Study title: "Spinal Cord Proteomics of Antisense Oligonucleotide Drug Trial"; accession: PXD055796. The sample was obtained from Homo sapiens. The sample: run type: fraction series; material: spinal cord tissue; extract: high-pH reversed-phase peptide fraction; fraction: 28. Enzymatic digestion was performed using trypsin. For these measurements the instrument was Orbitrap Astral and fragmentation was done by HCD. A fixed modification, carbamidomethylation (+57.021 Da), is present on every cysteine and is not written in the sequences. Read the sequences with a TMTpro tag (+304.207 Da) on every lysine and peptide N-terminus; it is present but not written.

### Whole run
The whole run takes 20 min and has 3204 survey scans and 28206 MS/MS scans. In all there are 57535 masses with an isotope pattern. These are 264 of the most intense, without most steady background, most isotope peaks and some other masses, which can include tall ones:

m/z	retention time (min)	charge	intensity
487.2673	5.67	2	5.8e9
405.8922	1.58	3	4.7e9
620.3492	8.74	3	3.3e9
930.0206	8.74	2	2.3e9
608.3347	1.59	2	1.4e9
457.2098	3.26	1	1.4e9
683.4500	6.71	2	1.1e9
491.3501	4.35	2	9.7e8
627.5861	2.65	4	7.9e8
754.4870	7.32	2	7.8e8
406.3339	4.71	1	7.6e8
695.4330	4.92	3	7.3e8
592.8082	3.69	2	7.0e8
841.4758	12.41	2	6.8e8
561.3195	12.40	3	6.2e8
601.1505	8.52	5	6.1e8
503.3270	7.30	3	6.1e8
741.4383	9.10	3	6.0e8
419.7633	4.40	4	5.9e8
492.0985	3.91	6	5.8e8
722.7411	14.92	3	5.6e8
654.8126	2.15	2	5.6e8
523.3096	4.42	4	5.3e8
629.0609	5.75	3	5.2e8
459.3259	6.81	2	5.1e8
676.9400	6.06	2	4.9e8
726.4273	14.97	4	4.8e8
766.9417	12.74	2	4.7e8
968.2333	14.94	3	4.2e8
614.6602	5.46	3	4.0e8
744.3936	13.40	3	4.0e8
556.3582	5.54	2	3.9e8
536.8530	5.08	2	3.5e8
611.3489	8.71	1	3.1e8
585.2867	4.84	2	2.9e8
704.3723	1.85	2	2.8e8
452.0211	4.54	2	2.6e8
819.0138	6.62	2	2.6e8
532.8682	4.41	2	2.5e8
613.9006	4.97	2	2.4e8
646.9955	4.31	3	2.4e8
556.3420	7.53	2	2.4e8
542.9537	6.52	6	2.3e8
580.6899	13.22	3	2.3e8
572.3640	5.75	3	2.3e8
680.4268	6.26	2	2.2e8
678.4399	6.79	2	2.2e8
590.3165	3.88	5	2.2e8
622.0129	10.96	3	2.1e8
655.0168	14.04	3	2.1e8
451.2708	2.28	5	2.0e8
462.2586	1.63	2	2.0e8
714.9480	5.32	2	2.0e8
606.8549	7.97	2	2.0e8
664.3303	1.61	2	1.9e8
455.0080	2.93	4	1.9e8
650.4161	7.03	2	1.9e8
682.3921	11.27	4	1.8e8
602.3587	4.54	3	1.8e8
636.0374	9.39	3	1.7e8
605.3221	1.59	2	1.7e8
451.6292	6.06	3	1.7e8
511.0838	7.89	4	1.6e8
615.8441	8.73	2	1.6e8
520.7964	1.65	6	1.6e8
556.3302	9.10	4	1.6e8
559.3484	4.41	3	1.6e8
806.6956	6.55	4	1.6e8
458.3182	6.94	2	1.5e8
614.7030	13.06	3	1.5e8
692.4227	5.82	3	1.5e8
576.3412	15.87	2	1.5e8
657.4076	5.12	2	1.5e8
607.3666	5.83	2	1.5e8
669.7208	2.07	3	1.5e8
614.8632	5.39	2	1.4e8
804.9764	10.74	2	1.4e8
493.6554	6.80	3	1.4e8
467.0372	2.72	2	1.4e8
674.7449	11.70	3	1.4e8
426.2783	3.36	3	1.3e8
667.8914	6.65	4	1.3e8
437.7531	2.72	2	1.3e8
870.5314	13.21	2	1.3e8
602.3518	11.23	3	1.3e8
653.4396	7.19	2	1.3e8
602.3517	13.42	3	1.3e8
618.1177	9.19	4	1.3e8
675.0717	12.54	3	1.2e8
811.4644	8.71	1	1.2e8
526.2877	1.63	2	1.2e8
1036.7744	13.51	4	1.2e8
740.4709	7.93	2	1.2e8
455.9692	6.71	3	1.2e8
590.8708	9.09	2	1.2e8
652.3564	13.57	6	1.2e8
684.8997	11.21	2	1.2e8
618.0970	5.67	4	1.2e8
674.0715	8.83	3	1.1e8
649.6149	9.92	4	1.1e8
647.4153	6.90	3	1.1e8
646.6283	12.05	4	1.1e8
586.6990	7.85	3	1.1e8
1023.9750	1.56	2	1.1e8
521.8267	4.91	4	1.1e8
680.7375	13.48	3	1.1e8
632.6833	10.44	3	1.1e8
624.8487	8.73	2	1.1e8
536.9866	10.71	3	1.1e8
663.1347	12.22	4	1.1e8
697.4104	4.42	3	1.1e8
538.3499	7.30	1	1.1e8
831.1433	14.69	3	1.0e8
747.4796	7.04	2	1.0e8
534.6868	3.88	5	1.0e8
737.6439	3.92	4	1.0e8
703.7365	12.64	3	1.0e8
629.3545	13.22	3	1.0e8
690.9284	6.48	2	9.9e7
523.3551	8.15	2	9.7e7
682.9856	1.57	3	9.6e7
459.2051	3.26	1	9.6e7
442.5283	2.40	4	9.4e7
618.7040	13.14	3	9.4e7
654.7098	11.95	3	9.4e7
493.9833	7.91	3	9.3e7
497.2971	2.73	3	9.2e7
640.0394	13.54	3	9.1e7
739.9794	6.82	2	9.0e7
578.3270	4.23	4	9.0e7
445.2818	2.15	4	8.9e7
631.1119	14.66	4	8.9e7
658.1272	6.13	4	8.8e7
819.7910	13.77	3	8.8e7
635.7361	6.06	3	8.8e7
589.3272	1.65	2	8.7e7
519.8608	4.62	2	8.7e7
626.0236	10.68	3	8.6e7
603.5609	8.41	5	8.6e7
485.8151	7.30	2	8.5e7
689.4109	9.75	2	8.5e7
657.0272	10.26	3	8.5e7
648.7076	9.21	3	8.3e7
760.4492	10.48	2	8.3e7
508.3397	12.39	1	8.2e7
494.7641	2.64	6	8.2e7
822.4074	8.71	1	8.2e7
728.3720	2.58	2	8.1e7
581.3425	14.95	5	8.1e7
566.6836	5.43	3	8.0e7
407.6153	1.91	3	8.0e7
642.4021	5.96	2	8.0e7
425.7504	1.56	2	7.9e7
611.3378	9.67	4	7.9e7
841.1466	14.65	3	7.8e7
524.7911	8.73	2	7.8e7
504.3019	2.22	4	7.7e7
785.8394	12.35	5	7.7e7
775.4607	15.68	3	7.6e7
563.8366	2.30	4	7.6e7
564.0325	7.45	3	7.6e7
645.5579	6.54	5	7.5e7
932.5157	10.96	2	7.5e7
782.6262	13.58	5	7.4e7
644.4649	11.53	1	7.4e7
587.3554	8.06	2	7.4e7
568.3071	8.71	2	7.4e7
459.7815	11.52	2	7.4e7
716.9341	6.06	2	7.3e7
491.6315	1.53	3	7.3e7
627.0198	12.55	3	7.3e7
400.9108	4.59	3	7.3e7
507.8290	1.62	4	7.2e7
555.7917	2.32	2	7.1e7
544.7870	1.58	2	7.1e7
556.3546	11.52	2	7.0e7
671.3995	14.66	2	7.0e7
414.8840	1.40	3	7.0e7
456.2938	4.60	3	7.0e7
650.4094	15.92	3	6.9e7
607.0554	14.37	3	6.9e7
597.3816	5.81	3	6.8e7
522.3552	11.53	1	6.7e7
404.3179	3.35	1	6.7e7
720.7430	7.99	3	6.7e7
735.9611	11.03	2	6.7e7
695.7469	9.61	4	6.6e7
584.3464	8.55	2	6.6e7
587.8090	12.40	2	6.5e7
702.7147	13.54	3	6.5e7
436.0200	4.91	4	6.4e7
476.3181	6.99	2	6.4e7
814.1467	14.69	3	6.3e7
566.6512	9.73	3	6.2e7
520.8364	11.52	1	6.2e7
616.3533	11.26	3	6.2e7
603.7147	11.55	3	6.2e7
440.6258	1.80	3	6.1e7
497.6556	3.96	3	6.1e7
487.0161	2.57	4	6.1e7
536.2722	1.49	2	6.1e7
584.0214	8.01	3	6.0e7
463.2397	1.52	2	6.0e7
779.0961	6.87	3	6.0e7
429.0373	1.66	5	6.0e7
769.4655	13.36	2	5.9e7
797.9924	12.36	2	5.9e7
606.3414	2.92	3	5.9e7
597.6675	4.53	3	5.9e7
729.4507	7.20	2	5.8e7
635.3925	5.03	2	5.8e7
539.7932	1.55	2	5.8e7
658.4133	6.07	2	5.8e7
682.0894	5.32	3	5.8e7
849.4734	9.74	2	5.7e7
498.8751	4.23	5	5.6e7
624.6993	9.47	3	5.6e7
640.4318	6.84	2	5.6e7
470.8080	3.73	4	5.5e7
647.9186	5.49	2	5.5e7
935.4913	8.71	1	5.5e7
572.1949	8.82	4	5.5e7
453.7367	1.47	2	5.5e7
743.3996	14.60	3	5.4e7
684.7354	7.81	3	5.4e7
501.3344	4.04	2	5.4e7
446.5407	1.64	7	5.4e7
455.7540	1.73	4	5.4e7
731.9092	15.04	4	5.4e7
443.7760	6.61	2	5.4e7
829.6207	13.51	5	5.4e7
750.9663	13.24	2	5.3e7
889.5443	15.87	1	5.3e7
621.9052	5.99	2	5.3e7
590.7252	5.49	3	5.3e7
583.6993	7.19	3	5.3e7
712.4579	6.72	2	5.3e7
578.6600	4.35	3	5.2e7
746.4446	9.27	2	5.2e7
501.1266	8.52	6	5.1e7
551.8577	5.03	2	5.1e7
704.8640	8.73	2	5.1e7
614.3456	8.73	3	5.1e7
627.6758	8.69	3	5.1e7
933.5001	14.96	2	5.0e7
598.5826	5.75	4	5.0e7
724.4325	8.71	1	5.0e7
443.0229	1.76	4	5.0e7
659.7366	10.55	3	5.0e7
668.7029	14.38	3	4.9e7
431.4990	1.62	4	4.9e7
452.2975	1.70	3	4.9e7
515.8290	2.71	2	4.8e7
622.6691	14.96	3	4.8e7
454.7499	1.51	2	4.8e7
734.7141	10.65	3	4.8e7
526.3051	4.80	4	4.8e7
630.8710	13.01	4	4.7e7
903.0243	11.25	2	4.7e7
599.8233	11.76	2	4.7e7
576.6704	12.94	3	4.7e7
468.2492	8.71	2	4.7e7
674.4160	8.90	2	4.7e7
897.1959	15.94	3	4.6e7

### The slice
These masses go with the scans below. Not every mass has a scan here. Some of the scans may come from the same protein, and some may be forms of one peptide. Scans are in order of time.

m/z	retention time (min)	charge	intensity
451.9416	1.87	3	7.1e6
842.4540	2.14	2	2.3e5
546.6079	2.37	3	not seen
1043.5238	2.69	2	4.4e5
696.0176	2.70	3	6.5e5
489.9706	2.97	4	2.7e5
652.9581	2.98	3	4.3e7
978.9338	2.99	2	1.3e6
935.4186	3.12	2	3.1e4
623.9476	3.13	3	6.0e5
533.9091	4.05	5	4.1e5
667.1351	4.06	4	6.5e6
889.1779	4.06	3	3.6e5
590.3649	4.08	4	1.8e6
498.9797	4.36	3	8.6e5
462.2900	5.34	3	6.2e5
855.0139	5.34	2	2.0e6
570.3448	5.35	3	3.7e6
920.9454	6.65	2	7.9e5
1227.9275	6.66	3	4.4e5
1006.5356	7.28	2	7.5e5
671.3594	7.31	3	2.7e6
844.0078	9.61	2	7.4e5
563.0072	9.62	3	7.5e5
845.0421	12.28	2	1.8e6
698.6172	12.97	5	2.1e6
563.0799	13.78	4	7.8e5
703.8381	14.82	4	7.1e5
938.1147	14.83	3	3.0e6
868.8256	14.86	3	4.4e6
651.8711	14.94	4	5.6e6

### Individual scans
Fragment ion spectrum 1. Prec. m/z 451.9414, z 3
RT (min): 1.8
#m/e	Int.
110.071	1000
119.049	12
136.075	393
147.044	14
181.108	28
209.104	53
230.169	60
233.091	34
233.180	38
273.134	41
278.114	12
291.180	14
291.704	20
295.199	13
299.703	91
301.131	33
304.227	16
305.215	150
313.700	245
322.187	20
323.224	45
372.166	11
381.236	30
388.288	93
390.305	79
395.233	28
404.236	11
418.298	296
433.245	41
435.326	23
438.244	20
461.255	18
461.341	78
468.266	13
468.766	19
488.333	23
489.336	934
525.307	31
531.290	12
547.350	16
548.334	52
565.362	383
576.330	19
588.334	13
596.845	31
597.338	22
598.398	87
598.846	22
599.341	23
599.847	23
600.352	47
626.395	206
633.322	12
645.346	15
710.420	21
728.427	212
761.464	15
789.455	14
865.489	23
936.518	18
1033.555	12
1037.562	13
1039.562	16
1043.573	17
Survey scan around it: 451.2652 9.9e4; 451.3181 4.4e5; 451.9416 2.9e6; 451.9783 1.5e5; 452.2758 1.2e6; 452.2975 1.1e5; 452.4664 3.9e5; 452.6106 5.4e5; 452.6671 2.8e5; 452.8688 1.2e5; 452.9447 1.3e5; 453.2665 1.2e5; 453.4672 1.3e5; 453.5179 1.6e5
Possible peptides: {"LFHSGGK": "70%"}
Source protein: Platelet-activating factor acetylhydrolase IB subunit beta (PAFAH1B1, P43034), if the peptide is right
Fragment matches: H immonium at 110.071, b2 at 565.362, b1 at 418.298, intact tag at 305.215, a1 at 390.305, y3-NH3 at 548.334, b4²⁺ at 395.233, y6²⁺ at 468.766, y6 at 936.518, b2-H2O at 547.350, a4 at 761.464, b4 at 789.455, int FHS at 372.166

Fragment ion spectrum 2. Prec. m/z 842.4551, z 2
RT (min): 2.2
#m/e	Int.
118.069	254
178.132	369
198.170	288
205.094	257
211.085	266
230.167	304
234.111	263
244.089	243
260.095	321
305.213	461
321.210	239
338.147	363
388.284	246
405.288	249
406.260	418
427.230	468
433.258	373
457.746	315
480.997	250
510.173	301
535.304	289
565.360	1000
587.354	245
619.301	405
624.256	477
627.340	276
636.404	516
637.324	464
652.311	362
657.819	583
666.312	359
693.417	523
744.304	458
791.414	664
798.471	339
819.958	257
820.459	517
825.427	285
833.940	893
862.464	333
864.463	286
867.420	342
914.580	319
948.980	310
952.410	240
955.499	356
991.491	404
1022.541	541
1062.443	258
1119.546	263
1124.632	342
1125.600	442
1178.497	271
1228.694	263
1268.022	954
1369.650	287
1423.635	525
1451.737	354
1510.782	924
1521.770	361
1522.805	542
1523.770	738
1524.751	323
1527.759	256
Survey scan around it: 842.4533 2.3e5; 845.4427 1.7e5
Possible peptides: {"EEVEAEGANK": "98%"}
Source protein: Phosphoglucomutase-1 (PGM1, P36871)
Fragment matches: y2 at 565.360, precursor-NH3²⁺ at 833.940, b4 at 791.414, y7 at 1022.541, y4 at 693.417, y3 at 636.404, intact tag at 305.213, a1 at 406.260, b6 at 991.491, b5 at 862.464, a2 at 535.304, b8 at 1119.546

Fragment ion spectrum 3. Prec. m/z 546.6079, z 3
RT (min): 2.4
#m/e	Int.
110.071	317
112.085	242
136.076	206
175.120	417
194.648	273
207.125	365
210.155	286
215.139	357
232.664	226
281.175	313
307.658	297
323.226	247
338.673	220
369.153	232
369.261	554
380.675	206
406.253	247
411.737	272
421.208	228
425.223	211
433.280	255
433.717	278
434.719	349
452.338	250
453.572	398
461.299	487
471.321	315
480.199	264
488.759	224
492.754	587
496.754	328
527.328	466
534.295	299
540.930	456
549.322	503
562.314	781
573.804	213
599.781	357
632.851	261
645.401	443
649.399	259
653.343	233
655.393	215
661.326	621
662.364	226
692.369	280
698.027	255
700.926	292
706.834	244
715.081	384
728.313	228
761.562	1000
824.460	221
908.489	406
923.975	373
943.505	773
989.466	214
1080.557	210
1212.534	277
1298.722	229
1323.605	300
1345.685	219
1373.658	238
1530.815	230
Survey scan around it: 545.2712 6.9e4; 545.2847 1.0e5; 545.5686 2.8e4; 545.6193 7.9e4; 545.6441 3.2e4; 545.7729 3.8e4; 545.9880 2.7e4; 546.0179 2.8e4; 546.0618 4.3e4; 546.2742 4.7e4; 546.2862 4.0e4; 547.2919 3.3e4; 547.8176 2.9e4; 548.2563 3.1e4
Possible peptides: {"QESSEQEMPIR": "90%"}
Source protein: Spectrin beta chain, non-erythrocytic 4 (SPTBN4, Q9H254)
Fragment matches: b2 at 562.314, precursor-NH3³⁺ at 540.930, y1 at 175.120, b1 at 433.280, R-NH3 immonium at 112.085, y8 at 989.466

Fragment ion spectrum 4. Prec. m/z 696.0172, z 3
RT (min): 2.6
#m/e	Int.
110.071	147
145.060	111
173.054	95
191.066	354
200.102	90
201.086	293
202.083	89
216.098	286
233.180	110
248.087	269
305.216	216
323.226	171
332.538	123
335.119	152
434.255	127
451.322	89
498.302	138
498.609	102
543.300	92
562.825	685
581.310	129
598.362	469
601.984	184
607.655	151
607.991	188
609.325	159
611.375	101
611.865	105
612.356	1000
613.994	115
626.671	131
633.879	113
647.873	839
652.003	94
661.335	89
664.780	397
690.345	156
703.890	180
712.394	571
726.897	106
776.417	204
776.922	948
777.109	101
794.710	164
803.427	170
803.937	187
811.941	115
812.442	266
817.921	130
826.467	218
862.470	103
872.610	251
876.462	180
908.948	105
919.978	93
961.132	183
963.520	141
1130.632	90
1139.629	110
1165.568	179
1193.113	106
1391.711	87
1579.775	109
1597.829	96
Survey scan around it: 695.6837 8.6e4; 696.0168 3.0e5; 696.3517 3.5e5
Possible peptides: {"EKEEVAEEAQSGGD": "99%"}
Source protein: Gamma-synuclein (SNCG, O76070)
Fragment matches: b5²⁺ at 612.356, b8²⁺ at 776.922, b6²⁺ at 647.873, b4²⁺ at 562.825, b7²⁺ at 712.394, y2 at 191.066, int AE at 201.086, int QS at 216.098, y3 at 248.087, b9²⁺ at 812.442, b9-NH3²⁺ at 803.937, b7-NH3²⁺ at 703.890, b10²⁺ at 876.462, b9-H2O²⁺ at 803.427, precursor-NH3³⁺ at 690.345, y4 at 335.119, b3²⁺ at 498.302, b1 at 434.255, int SG at 145.060, y2-H2O at 173.054, b11²⁺ at 919.978, int AQ at 200.102, int SGG at 202.083

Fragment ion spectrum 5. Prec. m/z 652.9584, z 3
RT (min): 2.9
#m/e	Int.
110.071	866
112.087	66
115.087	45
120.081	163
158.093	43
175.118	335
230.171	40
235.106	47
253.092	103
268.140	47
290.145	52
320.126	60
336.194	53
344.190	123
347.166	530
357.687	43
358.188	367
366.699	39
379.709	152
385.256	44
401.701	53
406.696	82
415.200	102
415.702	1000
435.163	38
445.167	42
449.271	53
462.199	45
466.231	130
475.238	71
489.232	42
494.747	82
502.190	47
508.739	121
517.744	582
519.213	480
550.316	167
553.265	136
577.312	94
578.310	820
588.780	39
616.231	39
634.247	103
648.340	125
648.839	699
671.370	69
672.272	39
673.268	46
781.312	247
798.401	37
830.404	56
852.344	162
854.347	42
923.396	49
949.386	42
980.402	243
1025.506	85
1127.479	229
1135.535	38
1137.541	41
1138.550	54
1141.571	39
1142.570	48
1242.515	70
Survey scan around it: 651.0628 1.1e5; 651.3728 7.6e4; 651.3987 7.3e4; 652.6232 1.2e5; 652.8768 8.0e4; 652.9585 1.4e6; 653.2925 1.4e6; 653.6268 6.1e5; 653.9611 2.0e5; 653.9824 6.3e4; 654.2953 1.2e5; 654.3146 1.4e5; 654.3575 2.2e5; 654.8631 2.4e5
Possible peptides: {"SGEHDFGAAFDGDGDR": "99%"}
Source protein: Phosphoglucomutase-1 (PGM1, P36871)
Fragment matches: b5²⁺ at 415.702, H immonium at 110.071, b3 at 578.310, b7²⁺ at 517.744, y3 at 347.166, y5 at 519.213, b4²⁺ at 358.188, y1 at 175.118, y7 at 781.312, y10 at 980.402, y11 at 1127.479, a3 at 550.316, F immonium at 120.081, y8 at 852.344, b8²⁺ at 553.265, b7-H2O²⁺ at 508.739, y6 at 634.247, int HD at 253.092, b5-H2O²⁺ at 406.696, y12 at 1242.515, R-NH3 immonium at 112.087, int DFG at 320.126, b5 at 830.404, b2 at 449.271, y2 at 290.145, y9 at 923.396, y5-NH3 at 502.190, y4 at 462.199, y1-NH3 at 158.093, b6²⁺ at 489.232, y4-NH3 at 445.167, b9²⁺ at 588.780, y6-H2O at 616.231

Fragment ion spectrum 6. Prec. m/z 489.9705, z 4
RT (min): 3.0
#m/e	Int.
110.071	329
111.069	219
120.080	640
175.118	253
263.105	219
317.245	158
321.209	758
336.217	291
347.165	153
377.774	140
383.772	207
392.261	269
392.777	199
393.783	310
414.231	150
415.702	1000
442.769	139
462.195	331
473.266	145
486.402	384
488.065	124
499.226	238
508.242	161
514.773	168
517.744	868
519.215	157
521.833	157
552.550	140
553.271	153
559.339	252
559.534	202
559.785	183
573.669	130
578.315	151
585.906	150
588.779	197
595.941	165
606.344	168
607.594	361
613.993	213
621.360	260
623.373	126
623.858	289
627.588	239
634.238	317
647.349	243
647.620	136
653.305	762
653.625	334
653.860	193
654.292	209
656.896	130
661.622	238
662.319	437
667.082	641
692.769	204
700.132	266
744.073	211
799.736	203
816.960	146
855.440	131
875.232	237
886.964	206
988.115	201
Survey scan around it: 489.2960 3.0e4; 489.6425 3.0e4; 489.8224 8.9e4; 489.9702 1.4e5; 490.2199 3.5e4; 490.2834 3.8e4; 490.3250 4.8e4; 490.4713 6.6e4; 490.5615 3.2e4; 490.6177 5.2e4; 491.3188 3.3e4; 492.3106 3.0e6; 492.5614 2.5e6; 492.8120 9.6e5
Same neutral mass as scan 5, at another charge and at about the same time. Recurring here: that scan's b7²⁺, b8²⁺, b9²⁺, y1, y3, y4, y5 and y6.
Possible peptides: {"SGEHDFGAAFDGDGDR": "99%"}
Source protein: Phosphoglucomutase-1 (PGM1, P36871)
Fragment matches: b5²⁺ at 415.702, b7²⁺ at 517.744, b10-H2O²⁺ at 653.305, F immonium at 120.080, b10²⁺ at 662.319, y4 at 462.195, H immonium at 110.071, y6 at 634.238, y1 at 175.118, b9²⁺ at 588.779, y5 at 519.215, y3 at 347.165, b8²⁺ at 553.271, b3 at 578.315

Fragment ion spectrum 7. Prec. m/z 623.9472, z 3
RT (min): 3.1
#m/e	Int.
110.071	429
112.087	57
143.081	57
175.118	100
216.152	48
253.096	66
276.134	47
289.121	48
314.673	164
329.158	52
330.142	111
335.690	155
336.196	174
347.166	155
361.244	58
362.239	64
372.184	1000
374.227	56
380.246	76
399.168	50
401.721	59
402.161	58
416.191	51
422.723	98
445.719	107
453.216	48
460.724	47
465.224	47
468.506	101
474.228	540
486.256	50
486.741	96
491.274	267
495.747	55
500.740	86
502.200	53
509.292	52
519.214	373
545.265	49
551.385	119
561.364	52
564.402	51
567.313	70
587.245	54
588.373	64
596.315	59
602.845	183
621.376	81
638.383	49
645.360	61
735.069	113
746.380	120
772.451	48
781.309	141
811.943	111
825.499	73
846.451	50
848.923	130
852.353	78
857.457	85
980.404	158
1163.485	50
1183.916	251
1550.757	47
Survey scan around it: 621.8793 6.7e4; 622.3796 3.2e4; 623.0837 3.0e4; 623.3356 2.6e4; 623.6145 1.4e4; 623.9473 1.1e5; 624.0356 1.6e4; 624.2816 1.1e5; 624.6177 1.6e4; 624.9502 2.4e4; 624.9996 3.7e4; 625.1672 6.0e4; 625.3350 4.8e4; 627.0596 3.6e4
Compared with scan 6, the neutral mass is about 87.03 Da lighter. Recurring here: scan 6's y1, y3 and y5. Shifted by that mass, divided by the ion's charge: scan 6's b3 to 491.274 (b2 here), b5²⁺ to 372.184 (b4²⁺ here), b7²⁺ to 474.228 (b6²⁺ here), b9²⁺ to 545.265 (b8²⁺ here).
Possible peptides: {"GEHDFGAAFDGDGDR": "99%"}
Source protein: Phosphoglucomutase-1 (PGM1, P36871)
Fragment matches: b4²⁺ at 372.184, b6²⁺ at 474.228, H immonium at 110.071, y5 at 519.214, b2 at 491.274, b3²⁺ at 314.673, y10 at 980.404, y3 at 347.166, y7 at 781.309, y3-NH3 at 330.142, b5²⁺ at 445.719, y1 at 175.118, b7-H2O²⁺ at 500.740, y8 at 852.353, b1 at 362.239, R-NH3 immonium at 112.087, int AA at 143.081, y3-H2O at 329.158, b8²⁺ at 545.265, b6-H2O²⁺ at 465.224, int FGA at 276.134

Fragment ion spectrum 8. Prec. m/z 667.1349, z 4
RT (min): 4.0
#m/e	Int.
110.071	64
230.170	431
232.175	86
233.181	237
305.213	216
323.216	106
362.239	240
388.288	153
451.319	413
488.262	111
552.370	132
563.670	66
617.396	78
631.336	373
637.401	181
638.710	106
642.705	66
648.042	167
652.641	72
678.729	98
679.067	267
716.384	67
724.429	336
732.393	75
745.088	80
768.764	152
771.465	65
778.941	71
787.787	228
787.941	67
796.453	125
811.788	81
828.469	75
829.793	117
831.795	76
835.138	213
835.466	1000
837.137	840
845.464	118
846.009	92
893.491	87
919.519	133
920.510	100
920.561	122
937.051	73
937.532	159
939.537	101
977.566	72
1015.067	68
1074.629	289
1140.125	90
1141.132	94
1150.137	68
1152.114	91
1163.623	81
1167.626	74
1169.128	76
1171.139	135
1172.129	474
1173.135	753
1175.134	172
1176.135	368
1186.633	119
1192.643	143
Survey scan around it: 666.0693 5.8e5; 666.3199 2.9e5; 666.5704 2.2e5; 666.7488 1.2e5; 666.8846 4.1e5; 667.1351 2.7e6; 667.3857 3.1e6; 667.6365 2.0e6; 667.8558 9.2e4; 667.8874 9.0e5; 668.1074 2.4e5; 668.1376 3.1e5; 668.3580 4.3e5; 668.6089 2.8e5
Possible peptides: {"GPGDSTRPSKPGPVSWK": "99%"}
Source protein: Protein SCO1 homolog, mitochondrial (SCO1, O75880)
Fragment matches: y1 at 451.319, b4 at 631.336, y3 at 724.429, y7 at 1074.629, y13³⁺ at 679.067, b1 at 362.239, intact tag at 305.213, y2 at 637.401, b14³⁺ at 648.042, y16³⁺ at 768.764, b10²⁺ at 796.453, b7²⁺ at 488.262, y10²⁺ at 846.009, int PSK at 617.396, y6 at 977.566, b15²⁺ at 1015.067, b10-NH3²⁺ at 787.941, int PSKPG at 771.465

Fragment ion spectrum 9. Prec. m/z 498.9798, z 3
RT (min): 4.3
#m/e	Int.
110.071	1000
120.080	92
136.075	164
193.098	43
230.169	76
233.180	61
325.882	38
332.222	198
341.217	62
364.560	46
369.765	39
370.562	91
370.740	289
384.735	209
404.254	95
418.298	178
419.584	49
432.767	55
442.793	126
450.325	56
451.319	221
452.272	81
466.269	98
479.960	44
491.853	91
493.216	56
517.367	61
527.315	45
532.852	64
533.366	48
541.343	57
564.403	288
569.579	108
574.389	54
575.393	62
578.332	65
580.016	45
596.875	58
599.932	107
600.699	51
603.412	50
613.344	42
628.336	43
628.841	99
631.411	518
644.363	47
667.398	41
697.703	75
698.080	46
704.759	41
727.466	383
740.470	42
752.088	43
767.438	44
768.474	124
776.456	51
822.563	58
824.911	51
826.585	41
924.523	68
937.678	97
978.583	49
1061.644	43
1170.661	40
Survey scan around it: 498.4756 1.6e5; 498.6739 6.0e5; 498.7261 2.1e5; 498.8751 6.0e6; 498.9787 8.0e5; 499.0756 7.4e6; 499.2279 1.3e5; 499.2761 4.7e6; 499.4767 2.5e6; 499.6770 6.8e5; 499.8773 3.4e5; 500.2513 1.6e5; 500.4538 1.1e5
Possible peptides: {"IVGGHYLK": "99%"}
Source protein: Ras GTPase-activating protein 2 (RASA2, Q15283)
Fragment matches: H immonium at 110.071, b4 at 631.411, y3 at 727.466, y2 at 564.403, y1 at 451.319, b5²⁺ at 384.735, b1 at 418.298, Y immonium at 136.075, b5 at 768.474, b6²⁺ at 466.269, b2 at 517.367, y4²⁺ at 432.767, b3 at 574.389, a4 at 603.412, a5 at 740.470

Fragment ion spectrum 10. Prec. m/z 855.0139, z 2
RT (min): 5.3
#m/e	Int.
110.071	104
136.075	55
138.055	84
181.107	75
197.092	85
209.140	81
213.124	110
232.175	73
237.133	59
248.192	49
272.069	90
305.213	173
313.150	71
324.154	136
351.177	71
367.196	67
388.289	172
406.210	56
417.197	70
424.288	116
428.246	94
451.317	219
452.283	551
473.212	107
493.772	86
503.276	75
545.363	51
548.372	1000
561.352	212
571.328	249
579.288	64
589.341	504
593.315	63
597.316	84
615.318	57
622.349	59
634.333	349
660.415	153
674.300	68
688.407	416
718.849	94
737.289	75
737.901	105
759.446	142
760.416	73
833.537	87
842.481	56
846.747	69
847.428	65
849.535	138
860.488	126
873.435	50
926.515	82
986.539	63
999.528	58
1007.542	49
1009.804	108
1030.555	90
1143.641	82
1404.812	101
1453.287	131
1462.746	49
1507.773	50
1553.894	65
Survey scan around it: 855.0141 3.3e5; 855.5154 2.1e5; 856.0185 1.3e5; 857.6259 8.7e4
Possible peptides: {"FHVATSTLPK": "99%"}
Source protein: G-protein coupled receptor 37-like 1 (GPR37L1, O60883)
Fragment matches: y2 at 548.372, b1 at 452.283, b2 at 589.341, b3 at 688.407, b2-H2O at 571.328, y1 at 451.317, a2 at 561.352, intact tag at 305.213, a3 at 660.415, b4 at 759.446, y5 at 849.535, b5 at 860.488, a1 at 424.288, H immonium at 110.071, b7-H2O at 1030.555, b8-H2O at 1143.641, int HV-CO at 209.140, int HV at 237.133, b5-H2O at 842.481

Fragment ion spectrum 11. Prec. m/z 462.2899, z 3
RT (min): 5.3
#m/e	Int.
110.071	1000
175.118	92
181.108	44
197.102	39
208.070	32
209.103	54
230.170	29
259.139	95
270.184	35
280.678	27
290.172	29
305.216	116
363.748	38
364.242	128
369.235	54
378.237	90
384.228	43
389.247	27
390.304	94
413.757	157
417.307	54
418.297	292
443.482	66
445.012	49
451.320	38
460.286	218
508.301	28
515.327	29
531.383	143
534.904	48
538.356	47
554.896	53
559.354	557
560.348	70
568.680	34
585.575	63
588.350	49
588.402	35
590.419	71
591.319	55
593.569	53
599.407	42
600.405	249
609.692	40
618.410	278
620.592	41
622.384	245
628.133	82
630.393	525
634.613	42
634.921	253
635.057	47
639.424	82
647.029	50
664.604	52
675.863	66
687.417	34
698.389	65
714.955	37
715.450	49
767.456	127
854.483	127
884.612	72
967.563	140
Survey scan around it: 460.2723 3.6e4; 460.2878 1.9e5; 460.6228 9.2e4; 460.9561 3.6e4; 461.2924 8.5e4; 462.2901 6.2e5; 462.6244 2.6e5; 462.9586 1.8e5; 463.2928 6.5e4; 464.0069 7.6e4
Possible peptides: {"ILSHAVALTR": "99%"}
Source protein: Argininosuccinate lyase (ASL, P04424)
Fragment matches: H immonium at 110.071, y5 at 559.354, y6 at 630.393, b1 at 418.297, b3 at 618.410, b3-H2O at 600.405, y4 at 460.286, b5²⁺ at 413.757, b2 at 531.383, y9 at 967.563, y7 at 767.456, y8 at 854.483, intact tag at 305.216, y2-NH3 at 259.139, a1 at 390.304, y1 at 175.118, b4²⁺ at 378.237, a3 at 590.419, int HA at 209.103, b4-H2O²⁺ at 369.235, int HA-CO at 181.108, y7²⁺ at 384.228, y3 at 389.247

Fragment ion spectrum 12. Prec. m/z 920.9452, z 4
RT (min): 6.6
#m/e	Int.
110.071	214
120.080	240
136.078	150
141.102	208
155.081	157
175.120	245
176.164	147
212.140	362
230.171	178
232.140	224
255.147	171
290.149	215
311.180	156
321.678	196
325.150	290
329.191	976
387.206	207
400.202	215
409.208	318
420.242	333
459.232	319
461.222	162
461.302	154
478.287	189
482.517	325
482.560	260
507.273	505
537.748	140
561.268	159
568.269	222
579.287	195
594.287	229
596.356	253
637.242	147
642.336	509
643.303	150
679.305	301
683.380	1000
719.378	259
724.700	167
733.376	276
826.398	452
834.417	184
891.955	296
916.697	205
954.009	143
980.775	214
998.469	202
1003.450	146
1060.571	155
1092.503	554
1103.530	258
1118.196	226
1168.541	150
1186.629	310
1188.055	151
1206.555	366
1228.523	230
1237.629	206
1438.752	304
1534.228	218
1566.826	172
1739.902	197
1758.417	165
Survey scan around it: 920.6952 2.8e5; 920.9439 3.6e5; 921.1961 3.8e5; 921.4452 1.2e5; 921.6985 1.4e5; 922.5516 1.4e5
Possible peptides: {"DSPETEEN(+0.98)PAPEPRSATEPGPPGYSVSPAVPGR isolated at M+1": "50%", "DSPETEENPAPEPRSATEPGPPGYSVSPAVPGR isolated at M+2": "35%"}
Source protein: Hepatic and glial cell adhesion molecule (HEPACAM, Q14CZ8)
Fragment matches for the first candidate: y7 at 683.380, y3 at 329.191, b7 at 1092.503, y13²⁺ at 642.336, b2 at 507.273, b1 at 420.242, y12 at 1186.629, b4 at 733.376, y15²⁺ at 719.378, y6 at 596.356, y1 at 175.120, y2 at 232.140, b27-NH3²⁺ at 1534.228, b16-NH3²⁺ at 998.469, b5 at 834.417, Y immonium at 136.078

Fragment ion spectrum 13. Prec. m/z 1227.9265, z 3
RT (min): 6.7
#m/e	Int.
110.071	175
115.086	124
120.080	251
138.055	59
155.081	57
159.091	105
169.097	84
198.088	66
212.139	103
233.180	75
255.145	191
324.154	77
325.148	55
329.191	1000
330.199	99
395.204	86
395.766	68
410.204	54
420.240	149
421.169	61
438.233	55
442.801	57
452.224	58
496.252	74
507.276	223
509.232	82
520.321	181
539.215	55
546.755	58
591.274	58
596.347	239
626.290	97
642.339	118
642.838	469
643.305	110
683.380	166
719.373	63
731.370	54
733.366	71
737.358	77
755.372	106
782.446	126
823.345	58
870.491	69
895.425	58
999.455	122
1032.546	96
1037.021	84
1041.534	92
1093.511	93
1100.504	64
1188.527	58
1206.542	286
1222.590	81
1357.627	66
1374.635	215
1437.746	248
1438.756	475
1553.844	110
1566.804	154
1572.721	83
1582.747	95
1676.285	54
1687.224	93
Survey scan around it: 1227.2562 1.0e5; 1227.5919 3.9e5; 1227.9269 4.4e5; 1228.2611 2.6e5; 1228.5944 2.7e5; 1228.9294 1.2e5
Possible peptides: {"DSPETEENPAPEPRSATEPGPPGYSVSPAVPGR isolated at M+3": "80%", "DSPETEEN(+0.98)PAPEPRSATEPGPPGYSVSPAVPGR isolated at M+2": "5%"}
Source protein: Hepatic and glial cell adhesion molecule (HEPACAM, Q14CZ8)
Fragment matches for the first candidate: y3 at 329.191, y15 isotope at 1438.756, y13²⁺ isotope at 642.838, b8 at 1206.542, y15 at 1437.746, y6 at 596.347, b2 at 507.276, b10 at 1374.635, y7 at 683.380, y16 at 1566.804, b1 at 420.240, y8 at 782.446, y13²⁺ at 642.339, y10 at 1032.546, int PA at 169.097, int PEP at 324.154, b4 at 733.366, y15²⁺ at 719.373, int PGYSVS at 591.274, b8-H2O at 1188.527, int PG at 155.081

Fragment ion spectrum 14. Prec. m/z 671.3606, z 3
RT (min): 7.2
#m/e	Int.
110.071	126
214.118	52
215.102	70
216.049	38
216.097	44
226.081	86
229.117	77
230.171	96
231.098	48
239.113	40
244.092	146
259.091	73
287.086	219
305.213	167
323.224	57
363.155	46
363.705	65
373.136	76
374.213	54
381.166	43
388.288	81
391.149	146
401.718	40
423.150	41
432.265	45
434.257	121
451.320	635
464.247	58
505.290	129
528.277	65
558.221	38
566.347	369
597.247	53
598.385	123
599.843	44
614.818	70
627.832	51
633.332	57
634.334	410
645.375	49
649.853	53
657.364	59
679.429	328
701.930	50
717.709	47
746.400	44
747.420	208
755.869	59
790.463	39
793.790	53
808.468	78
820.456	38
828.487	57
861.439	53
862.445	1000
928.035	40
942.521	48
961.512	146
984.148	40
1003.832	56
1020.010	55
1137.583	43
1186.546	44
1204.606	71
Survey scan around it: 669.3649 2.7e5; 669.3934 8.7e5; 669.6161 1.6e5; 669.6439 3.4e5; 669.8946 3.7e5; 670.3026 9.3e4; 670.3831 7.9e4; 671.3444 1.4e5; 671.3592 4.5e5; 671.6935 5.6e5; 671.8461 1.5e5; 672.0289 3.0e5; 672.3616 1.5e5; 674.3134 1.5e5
Possible peptides: {"EAELDVNEELDK": "99%"}
Source protein: Platelet-activating factor acetylhydrolase IB subunit beta (PAFAH1B1, P43034)
Fragment matches: b5 at 862.445, y1 at 451.320, b3 at 634.334, y2 at 566.347, y3 at 679.429, b4 at 747.420, intact tag at 305.213, int NE at 244.092, b6 at 961.512, b2 at 505.290, b1 at 434.257, int NE-H2O at 226.081, y4 at 808.468, int LD at 229.117, int NEE at 373.136, int EE at 259.091, b8 at 1204.606, int DV at 215.102, y8²⁺ at 633.332, int VN at 214.118, int EE-CO at 231.098, int NE-CO at 216.097, y4-H2O at 790.463

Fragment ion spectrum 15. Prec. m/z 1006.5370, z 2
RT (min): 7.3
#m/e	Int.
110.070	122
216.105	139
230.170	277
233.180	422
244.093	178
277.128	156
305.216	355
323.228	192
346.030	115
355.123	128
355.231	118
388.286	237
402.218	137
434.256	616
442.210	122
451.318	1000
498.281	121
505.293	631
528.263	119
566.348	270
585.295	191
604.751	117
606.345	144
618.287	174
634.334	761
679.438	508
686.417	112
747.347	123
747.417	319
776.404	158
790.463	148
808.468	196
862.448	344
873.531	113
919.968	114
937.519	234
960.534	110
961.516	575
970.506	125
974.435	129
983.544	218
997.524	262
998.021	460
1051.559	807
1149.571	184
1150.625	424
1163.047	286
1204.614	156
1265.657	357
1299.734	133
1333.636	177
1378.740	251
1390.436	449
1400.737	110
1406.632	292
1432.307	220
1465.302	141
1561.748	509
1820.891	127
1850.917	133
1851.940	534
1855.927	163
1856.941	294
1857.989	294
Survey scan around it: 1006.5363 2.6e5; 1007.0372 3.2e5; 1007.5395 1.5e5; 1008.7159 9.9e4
Same neutral mass as scan 14, in a different charge state and at about the same time. Recurring here: scan 14's b4, b5, b6, b8, y1, y2, y3 and y4.
Possible peptides: {"EAELDVNEELDK": "99%"}
Source protein: Platelet-activating factor acetylhydrolase IB subunit beta (PAFAH1B1, P43034)
Fragment matches: y1 at 451.318, y6 at 1051.559, b3 at 634.334, b2 at 505.293, b1 at 434.256, b6 at 961.516, b11 at 1561.748, y3 at 679.438, precursor-NH3²⁺ at 998.021, y7 at 1150.625, y8 at 1265.657, intact tag at 305.216, b5 at 862.448, b4 at 747.417, y2 at 566.348, precursor-H2O²⁺ at 997.524, y9 at 1378.740, y5 at 937.519, y4 at 808.468, int NE at 244.093, b9 at 1333.636, b8 at 1204.614, y4-H2O at 790.463, a3 at 606.345

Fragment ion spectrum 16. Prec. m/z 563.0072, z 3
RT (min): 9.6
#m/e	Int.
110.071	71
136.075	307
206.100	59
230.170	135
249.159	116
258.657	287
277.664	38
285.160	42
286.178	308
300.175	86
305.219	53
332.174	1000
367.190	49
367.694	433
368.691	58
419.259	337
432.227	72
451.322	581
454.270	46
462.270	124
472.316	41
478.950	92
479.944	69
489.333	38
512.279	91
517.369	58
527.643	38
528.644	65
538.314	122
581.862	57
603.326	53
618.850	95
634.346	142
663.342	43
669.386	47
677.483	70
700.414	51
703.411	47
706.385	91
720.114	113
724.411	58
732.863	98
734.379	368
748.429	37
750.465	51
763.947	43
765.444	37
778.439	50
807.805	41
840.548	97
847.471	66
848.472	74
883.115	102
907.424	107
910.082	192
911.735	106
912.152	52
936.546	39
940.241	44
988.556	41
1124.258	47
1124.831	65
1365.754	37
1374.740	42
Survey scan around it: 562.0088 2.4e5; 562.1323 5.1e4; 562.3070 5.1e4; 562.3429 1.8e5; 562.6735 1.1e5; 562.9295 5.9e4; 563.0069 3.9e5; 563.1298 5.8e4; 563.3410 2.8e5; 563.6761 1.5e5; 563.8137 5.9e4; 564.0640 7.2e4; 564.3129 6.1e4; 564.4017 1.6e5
Possible peptides: {"NPM(+15.99)ALYILK": "99%"}
Source protein: Hepatic and glial cell adhesion molecule (HEPACAM, Q14CZ8)
Fragment matches: y1 at 451.322, b4 at 734.379, b1 at 419.259, Y immonium at 136.075, y4 at 840.548, a4 at 706.385, y3 at 677.483, b5 at 847.471, b3 at 663.342

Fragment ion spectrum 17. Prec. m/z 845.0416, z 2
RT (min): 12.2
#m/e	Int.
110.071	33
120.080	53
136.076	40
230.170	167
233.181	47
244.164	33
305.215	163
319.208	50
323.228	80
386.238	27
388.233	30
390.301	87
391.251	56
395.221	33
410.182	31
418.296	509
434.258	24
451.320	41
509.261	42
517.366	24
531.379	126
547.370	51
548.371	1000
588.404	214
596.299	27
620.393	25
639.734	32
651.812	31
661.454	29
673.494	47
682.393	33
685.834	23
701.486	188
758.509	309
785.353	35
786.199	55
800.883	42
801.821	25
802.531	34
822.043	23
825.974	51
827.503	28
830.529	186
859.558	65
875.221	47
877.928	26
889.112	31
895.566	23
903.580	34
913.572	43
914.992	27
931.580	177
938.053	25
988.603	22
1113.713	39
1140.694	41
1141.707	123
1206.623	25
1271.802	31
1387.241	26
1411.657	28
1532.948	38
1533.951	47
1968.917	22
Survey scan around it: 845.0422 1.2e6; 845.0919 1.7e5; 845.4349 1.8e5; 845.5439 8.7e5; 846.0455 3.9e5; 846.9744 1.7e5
Possible peptides: {"LLGIETPLPK": "99%"}
Source protein: Intercellular adhesion molecule 1 (ICAM1, P05362)
Fragment matches: y2 at 548.371, b1 at 418.296, y4 at 758.509, b3 at 588.404, b4 at 701.486, b5 at 830.529, b6 at 931.580, intact tag at 305.215, b2 at 531.379, b8 at 1141.707, a1 at 390.301, y5 at 859.558, a4 at 673.494, b6-H2O at 913.572, y8-H2O at 1140.694, y1 at 451.320, a8 at 1113.713, a6 at 903.580, a5 at 802.531, y9 at 1271.802, y3 at 661.454, y6 at 988.603

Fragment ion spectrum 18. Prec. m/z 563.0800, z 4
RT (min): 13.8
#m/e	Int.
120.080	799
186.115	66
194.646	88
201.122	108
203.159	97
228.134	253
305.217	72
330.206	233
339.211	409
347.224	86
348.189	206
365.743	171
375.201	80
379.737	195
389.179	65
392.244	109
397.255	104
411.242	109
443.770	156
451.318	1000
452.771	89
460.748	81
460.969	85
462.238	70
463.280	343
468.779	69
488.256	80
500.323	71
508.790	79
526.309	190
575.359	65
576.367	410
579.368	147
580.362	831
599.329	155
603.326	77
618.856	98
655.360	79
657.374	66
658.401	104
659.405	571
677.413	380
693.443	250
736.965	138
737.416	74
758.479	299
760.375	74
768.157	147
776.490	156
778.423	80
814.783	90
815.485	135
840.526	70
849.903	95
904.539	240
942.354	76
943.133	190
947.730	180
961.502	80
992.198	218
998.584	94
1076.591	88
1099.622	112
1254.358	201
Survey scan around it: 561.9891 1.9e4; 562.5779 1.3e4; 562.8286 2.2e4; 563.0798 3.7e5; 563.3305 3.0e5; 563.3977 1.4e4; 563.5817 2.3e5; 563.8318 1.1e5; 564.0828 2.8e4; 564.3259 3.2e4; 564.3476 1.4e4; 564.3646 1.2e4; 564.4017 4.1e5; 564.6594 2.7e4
Possible peptides: {"SALTVQFVTGTFIEK": "99%"}
Source protein: Ras-related protein Rap-2c (RAP2C, Q9Y3L5) (or a close relative)
Fragment matches: y1 at 451.318, y2 at 580.362, F immonium at 120.080, b4-H2O at 659.405, b3 at 576.367, b4 at 677.413, b2 at 463.280, b5-H2O at 758.479, int VQ at 228.134, y3 at 693.443, b6 at 904.539, int FVT at 348.189, b5 at 776.490, y7 at 1099.622, b1 at 392.244, int TV at 201.122, y6 at 998.584, y3²⁺ at 347.224, int VQF at 375.201, y11-NH3²⁺ at 778.423, y10²⁺ at 737.416, y4 at 840.526

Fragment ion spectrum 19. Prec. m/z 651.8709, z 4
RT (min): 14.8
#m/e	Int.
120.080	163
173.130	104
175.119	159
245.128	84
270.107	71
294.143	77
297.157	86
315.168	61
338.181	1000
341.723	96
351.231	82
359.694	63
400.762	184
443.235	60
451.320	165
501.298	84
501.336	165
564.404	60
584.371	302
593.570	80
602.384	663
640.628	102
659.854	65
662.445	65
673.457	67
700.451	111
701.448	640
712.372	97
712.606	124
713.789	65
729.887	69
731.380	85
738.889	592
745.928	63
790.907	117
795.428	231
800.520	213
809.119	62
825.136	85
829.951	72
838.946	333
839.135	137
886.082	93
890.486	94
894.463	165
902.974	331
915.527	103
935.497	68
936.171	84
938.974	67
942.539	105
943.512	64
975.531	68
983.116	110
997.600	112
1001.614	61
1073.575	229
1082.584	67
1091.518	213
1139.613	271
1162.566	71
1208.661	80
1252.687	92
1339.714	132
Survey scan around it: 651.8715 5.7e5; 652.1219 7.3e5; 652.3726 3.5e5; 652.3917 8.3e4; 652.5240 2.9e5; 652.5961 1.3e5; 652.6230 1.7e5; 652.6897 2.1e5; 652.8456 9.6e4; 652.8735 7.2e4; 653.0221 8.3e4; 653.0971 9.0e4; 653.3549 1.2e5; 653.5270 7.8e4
Possible peptides: {"PVTVVQSIGTEVIGTLRPDYR": "99%"}
Source protein: Hepatic and glial cell adhesion molecule (HEPACAM, Q14CZ8)
Fragment matches: y2 at 338.181, b3 at 602.384, b4 at 701.448, y13²⁺ at 738.889, y15²⁺ at 838.946, y16²⁺ at 902.974, b3-H2O at 584.371, y14²⁺ at 795.428, y9-NH3 at 1073.575, b5 at 800.520, b2 at 501.336, y16-NH3²⁺ at 894.463, y1 at 175.119, b7-H2O at 997.600, y15-H2O²⁺ at 829.951, y13-H2O²⁺ at 729.887, a4 at 673.457, y11²⁺ at 659.854, y17-H2O²⁺ at 943.512

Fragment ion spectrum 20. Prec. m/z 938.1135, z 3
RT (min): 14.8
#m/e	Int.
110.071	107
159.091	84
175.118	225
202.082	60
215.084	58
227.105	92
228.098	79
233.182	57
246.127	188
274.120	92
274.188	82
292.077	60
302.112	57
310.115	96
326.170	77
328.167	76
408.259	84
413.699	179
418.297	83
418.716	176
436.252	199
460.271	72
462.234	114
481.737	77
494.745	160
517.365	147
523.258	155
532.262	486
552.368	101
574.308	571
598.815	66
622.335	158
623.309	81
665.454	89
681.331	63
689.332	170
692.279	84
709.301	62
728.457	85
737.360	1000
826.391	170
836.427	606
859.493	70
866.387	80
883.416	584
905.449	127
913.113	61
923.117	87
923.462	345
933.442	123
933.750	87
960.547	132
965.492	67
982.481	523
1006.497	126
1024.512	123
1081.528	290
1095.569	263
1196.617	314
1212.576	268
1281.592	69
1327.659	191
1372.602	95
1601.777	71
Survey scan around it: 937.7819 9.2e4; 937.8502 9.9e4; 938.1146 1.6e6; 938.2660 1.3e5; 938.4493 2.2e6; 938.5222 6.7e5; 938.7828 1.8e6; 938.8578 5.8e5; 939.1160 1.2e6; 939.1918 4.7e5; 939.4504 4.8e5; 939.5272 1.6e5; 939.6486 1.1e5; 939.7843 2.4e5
Possible peptides: {"MWDVSTGMCLMTLVGHDNWVR": "99%"}
Source protein: Platelet-activating factor acetylhydrolase IB subunit beta (PAFAH1B1, P43034)
Fragment matches: b3 at 737.360, b4 at 836.427, y7 at 883.416, y4 at 574.308, y8 at 982.481, b5 at 923.462, y10 at 1196.617, b7 at 1081.528, b8 at 1212.576, y9 at 1095.569, y1 at 175.118, b1 at 436.252, y11 at 1327.659, int CL-CO at 246.127, y6²⁺ at 413.699, y5 at 689.332, y6 at 826.391, b2 at 622.335, b5-H2O at 905.449, b6-H2O at 1006.497, b6 at 1024.512, H immonium at 110.071, int GHD at 310.115, b9 at 1372.602, int CL at 274.120, a1 at 408.259, W immonium at 159.091, y2 at 274.188, y7-NH3 at 866.387, y3 at 460.271, y10²⁺ at 598.815, int MC at 292.077, int WD at 302.112

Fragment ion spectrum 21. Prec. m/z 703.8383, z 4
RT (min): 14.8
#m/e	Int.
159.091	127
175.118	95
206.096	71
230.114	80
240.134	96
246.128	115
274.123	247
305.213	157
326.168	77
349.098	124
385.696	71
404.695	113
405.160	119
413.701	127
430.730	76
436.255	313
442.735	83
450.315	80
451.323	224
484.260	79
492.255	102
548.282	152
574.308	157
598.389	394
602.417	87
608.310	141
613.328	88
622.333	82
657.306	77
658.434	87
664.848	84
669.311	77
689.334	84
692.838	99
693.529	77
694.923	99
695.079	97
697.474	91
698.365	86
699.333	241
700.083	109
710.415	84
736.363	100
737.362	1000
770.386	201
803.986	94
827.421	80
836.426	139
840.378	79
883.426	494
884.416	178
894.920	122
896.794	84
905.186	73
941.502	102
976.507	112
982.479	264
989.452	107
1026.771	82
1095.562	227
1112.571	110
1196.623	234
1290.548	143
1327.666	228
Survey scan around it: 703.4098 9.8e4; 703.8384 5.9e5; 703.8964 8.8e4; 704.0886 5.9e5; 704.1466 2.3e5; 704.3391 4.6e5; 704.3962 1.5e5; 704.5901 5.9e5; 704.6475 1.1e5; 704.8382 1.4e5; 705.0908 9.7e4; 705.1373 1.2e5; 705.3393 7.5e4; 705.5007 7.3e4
Same neutral mass as scan 20, in a different charge state and at about the same time. The peaks in common include scan 20's y4, y5, y6²⁺, y7, y8, y9, y10 and y11.
Possible peptides: {"MWDVSTGMCLMTLVGHDNWVR": "99%"}
Source protein: Platelet-activating factor acetylhydrolase IB subunit beta (PAFAH1B1, P43034)
Fragment matches: b3 at 737.362, y7 at 883.426, b1 at 436.255, y8 at 982.479, int CL at 274.123, precursor-H2O⁴⁺ at 699.333, y10 at 1196.623, y11 at 1327.666, y9 at 1095.562, intact tag at 305.213, y4 at 574.308, y9²⁺ at 548.282, b4 at 836.426, y6²⁺ at 413.701, W immonium at 159.091, int GMC at 349.098, y15²⁺ at 894.920, int MCL at 405.160, int CL-CO at 246.128, y6-H2O²⁺ at 404.695, y1 at 175.118, y5 at 689.334, b2 at 622.333

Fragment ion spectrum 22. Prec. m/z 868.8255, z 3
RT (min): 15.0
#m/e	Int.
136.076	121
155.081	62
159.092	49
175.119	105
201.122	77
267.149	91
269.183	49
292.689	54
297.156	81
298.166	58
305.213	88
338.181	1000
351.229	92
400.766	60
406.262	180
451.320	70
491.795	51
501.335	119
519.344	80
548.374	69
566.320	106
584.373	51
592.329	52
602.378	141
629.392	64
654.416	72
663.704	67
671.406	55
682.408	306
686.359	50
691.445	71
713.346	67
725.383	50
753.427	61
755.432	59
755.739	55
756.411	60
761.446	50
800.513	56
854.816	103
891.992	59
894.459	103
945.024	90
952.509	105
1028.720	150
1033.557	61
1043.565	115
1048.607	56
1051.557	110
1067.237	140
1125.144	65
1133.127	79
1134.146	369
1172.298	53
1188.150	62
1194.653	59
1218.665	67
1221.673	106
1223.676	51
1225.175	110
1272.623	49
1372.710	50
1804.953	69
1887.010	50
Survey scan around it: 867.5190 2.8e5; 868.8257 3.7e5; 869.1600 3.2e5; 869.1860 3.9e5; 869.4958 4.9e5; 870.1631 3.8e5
The same neutral mass as scan 19, in a different charge state and at about the same time. The peaks in common include scan 19's b2, b3, b5, y1 and y2.
Possible peptides: {"PVTVVQSIGTEVIGTLRPDYR": "90%"}
Source protein: Hepatic and glial cell adhesion molecule (HEPACAM, Q14CZ8)
Fragment matches: y2 at 338.181, b19²⁺ at 1134.146, b3 at 602.378, Y immonium at 136.076, b2 at 501.335, y19-H2O²⁺ at 1043.565, y1 at 175.119, y17²⁺ at 952.509, y16-NH3²⁺ at 894.459, intact tag at 305.213, y16 at 1804.953, b19-H2O²⁺ at 1125.144, b5 at 800.513, b3-H2O at 584.373, y17-NH3 at 1887.010

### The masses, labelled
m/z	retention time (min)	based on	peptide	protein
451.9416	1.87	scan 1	LFHSGGK (uncertain)	PAFAH1B1, if the peptide is right
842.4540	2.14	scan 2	EEVEAEGANK	PGM1
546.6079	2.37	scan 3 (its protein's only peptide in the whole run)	QESSEQEMPIR	SPTBN4 (rests on one peptide)
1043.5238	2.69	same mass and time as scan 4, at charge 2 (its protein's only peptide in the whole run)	EKEEVAEEAQSGGD	SNCG (rests on one peptide)
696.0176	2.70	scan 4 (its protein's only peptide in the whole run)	EKEEVAEEAQSGGD	SNCG (rests on one peptide)
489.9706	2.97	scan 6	SGEHDFGAAFDGDGDR	PGM1
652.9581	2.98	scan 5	SGEHDFGAAFDGDGDR	PGM1
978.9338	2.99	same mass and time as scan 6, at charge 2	SGEHDFGAAFDGDGDR	PGM1
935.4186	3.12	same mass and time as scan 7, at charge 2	GEHDFGAAFDGDGDR	PGM1
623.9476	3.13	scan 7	GEHDFGAAFDGDGDR	PGM1
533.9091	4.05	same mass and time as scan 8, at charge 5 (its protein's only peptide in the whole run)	GPGDSTRPSKPGPVSWK	SCO1 (rests on one peptide)
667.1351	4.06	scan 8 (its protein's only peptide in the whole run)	GPGDSTRPSKPGPVSWK	SCO1 (rests on one peptide)
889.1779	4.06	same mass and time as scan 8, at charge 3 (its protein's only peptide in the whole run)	GPGDSTRPSKPGPVSWK	SCO1 (rests on one peptide)
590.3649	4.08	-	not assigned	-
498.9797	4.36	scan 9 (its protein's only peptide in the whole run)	IVGGHYLK	RASA2 (rests on one peptide)
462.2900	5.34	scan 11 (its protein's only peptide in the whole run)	ILSHAVALTR	ASL (rests on one peptide)
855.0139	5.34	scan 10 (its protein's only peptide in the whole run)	FHVATSTLPK	GPR37L1 (rests on one peptide)
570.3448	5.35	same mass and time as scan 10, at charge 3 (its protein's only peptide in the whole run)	FHVATSTLPK	GPR37L1 (rests on one peptide)
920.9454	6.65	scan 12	DSPETEEN(+0.98)PAPEPRSATEPGPPGYSVSPAVPGR isolated at M+1 (uncertain)	HEPACAM
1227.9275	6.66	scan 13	DSPETEENPAPEPRSATEPGPPGYSVSPAVPGR isolated at M+3 (uncertain)	HEPACAM
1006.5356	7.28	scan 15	EAELDVNEELDK	PAFAH1B1
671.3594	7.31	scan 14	EAELDVNEELDK	PAFAH1B1
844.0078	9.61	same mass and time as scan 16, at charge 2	NPM(+15.99)ALYILK	HEPACAM
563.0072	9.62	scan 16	NPM(+15.99)ALYILK	HEPACAM
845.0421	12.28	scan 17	LLGIETPLPK	ICAM1
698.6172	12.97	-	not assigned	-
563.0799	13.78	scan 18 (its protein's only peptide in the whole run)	SALTVQFVTGTFIEK	RAP2C (or a close relative) (rests on one peptide)
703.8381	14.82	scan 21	MWDVSTGMCLMTLVGHDNWVR	PAFAH1B1
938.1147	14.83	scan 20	MWDVSTGMCLMTLVGHDNWVR	PAFAH1B1
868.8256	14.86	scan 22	PVTVVQSIGTEVIGTLRPDYR	HEPACAM
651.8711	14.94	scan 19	PVTVVQSIGTEVIGTLRPDYR	HEPACAM

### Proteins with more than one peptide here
- Scans 2, 5, 6 and 7: 3 peptides of Phosphoglucomutase-1 (PGM1, P36871). These scans cover residues 278-293 and 431-440 of its 562 residues.
- Scans 12, 13, 16, 19 and 22: 3 peptides of Hepatic and glial cell adhesion molecule (HEPACAM, Q14CZ8). These scans cover residues 76-96, 306-314 and 317-349 of its 416 residues.
- Scans 14, 15, 20 and 21: 2 peptides of Platelet-activating factor acetylhydrolase IB subunit beta (PAFAH1B1, P43034). These scans cover residues 34-45 and 322-342 of its 410 residues. Scan 1 may belong here too.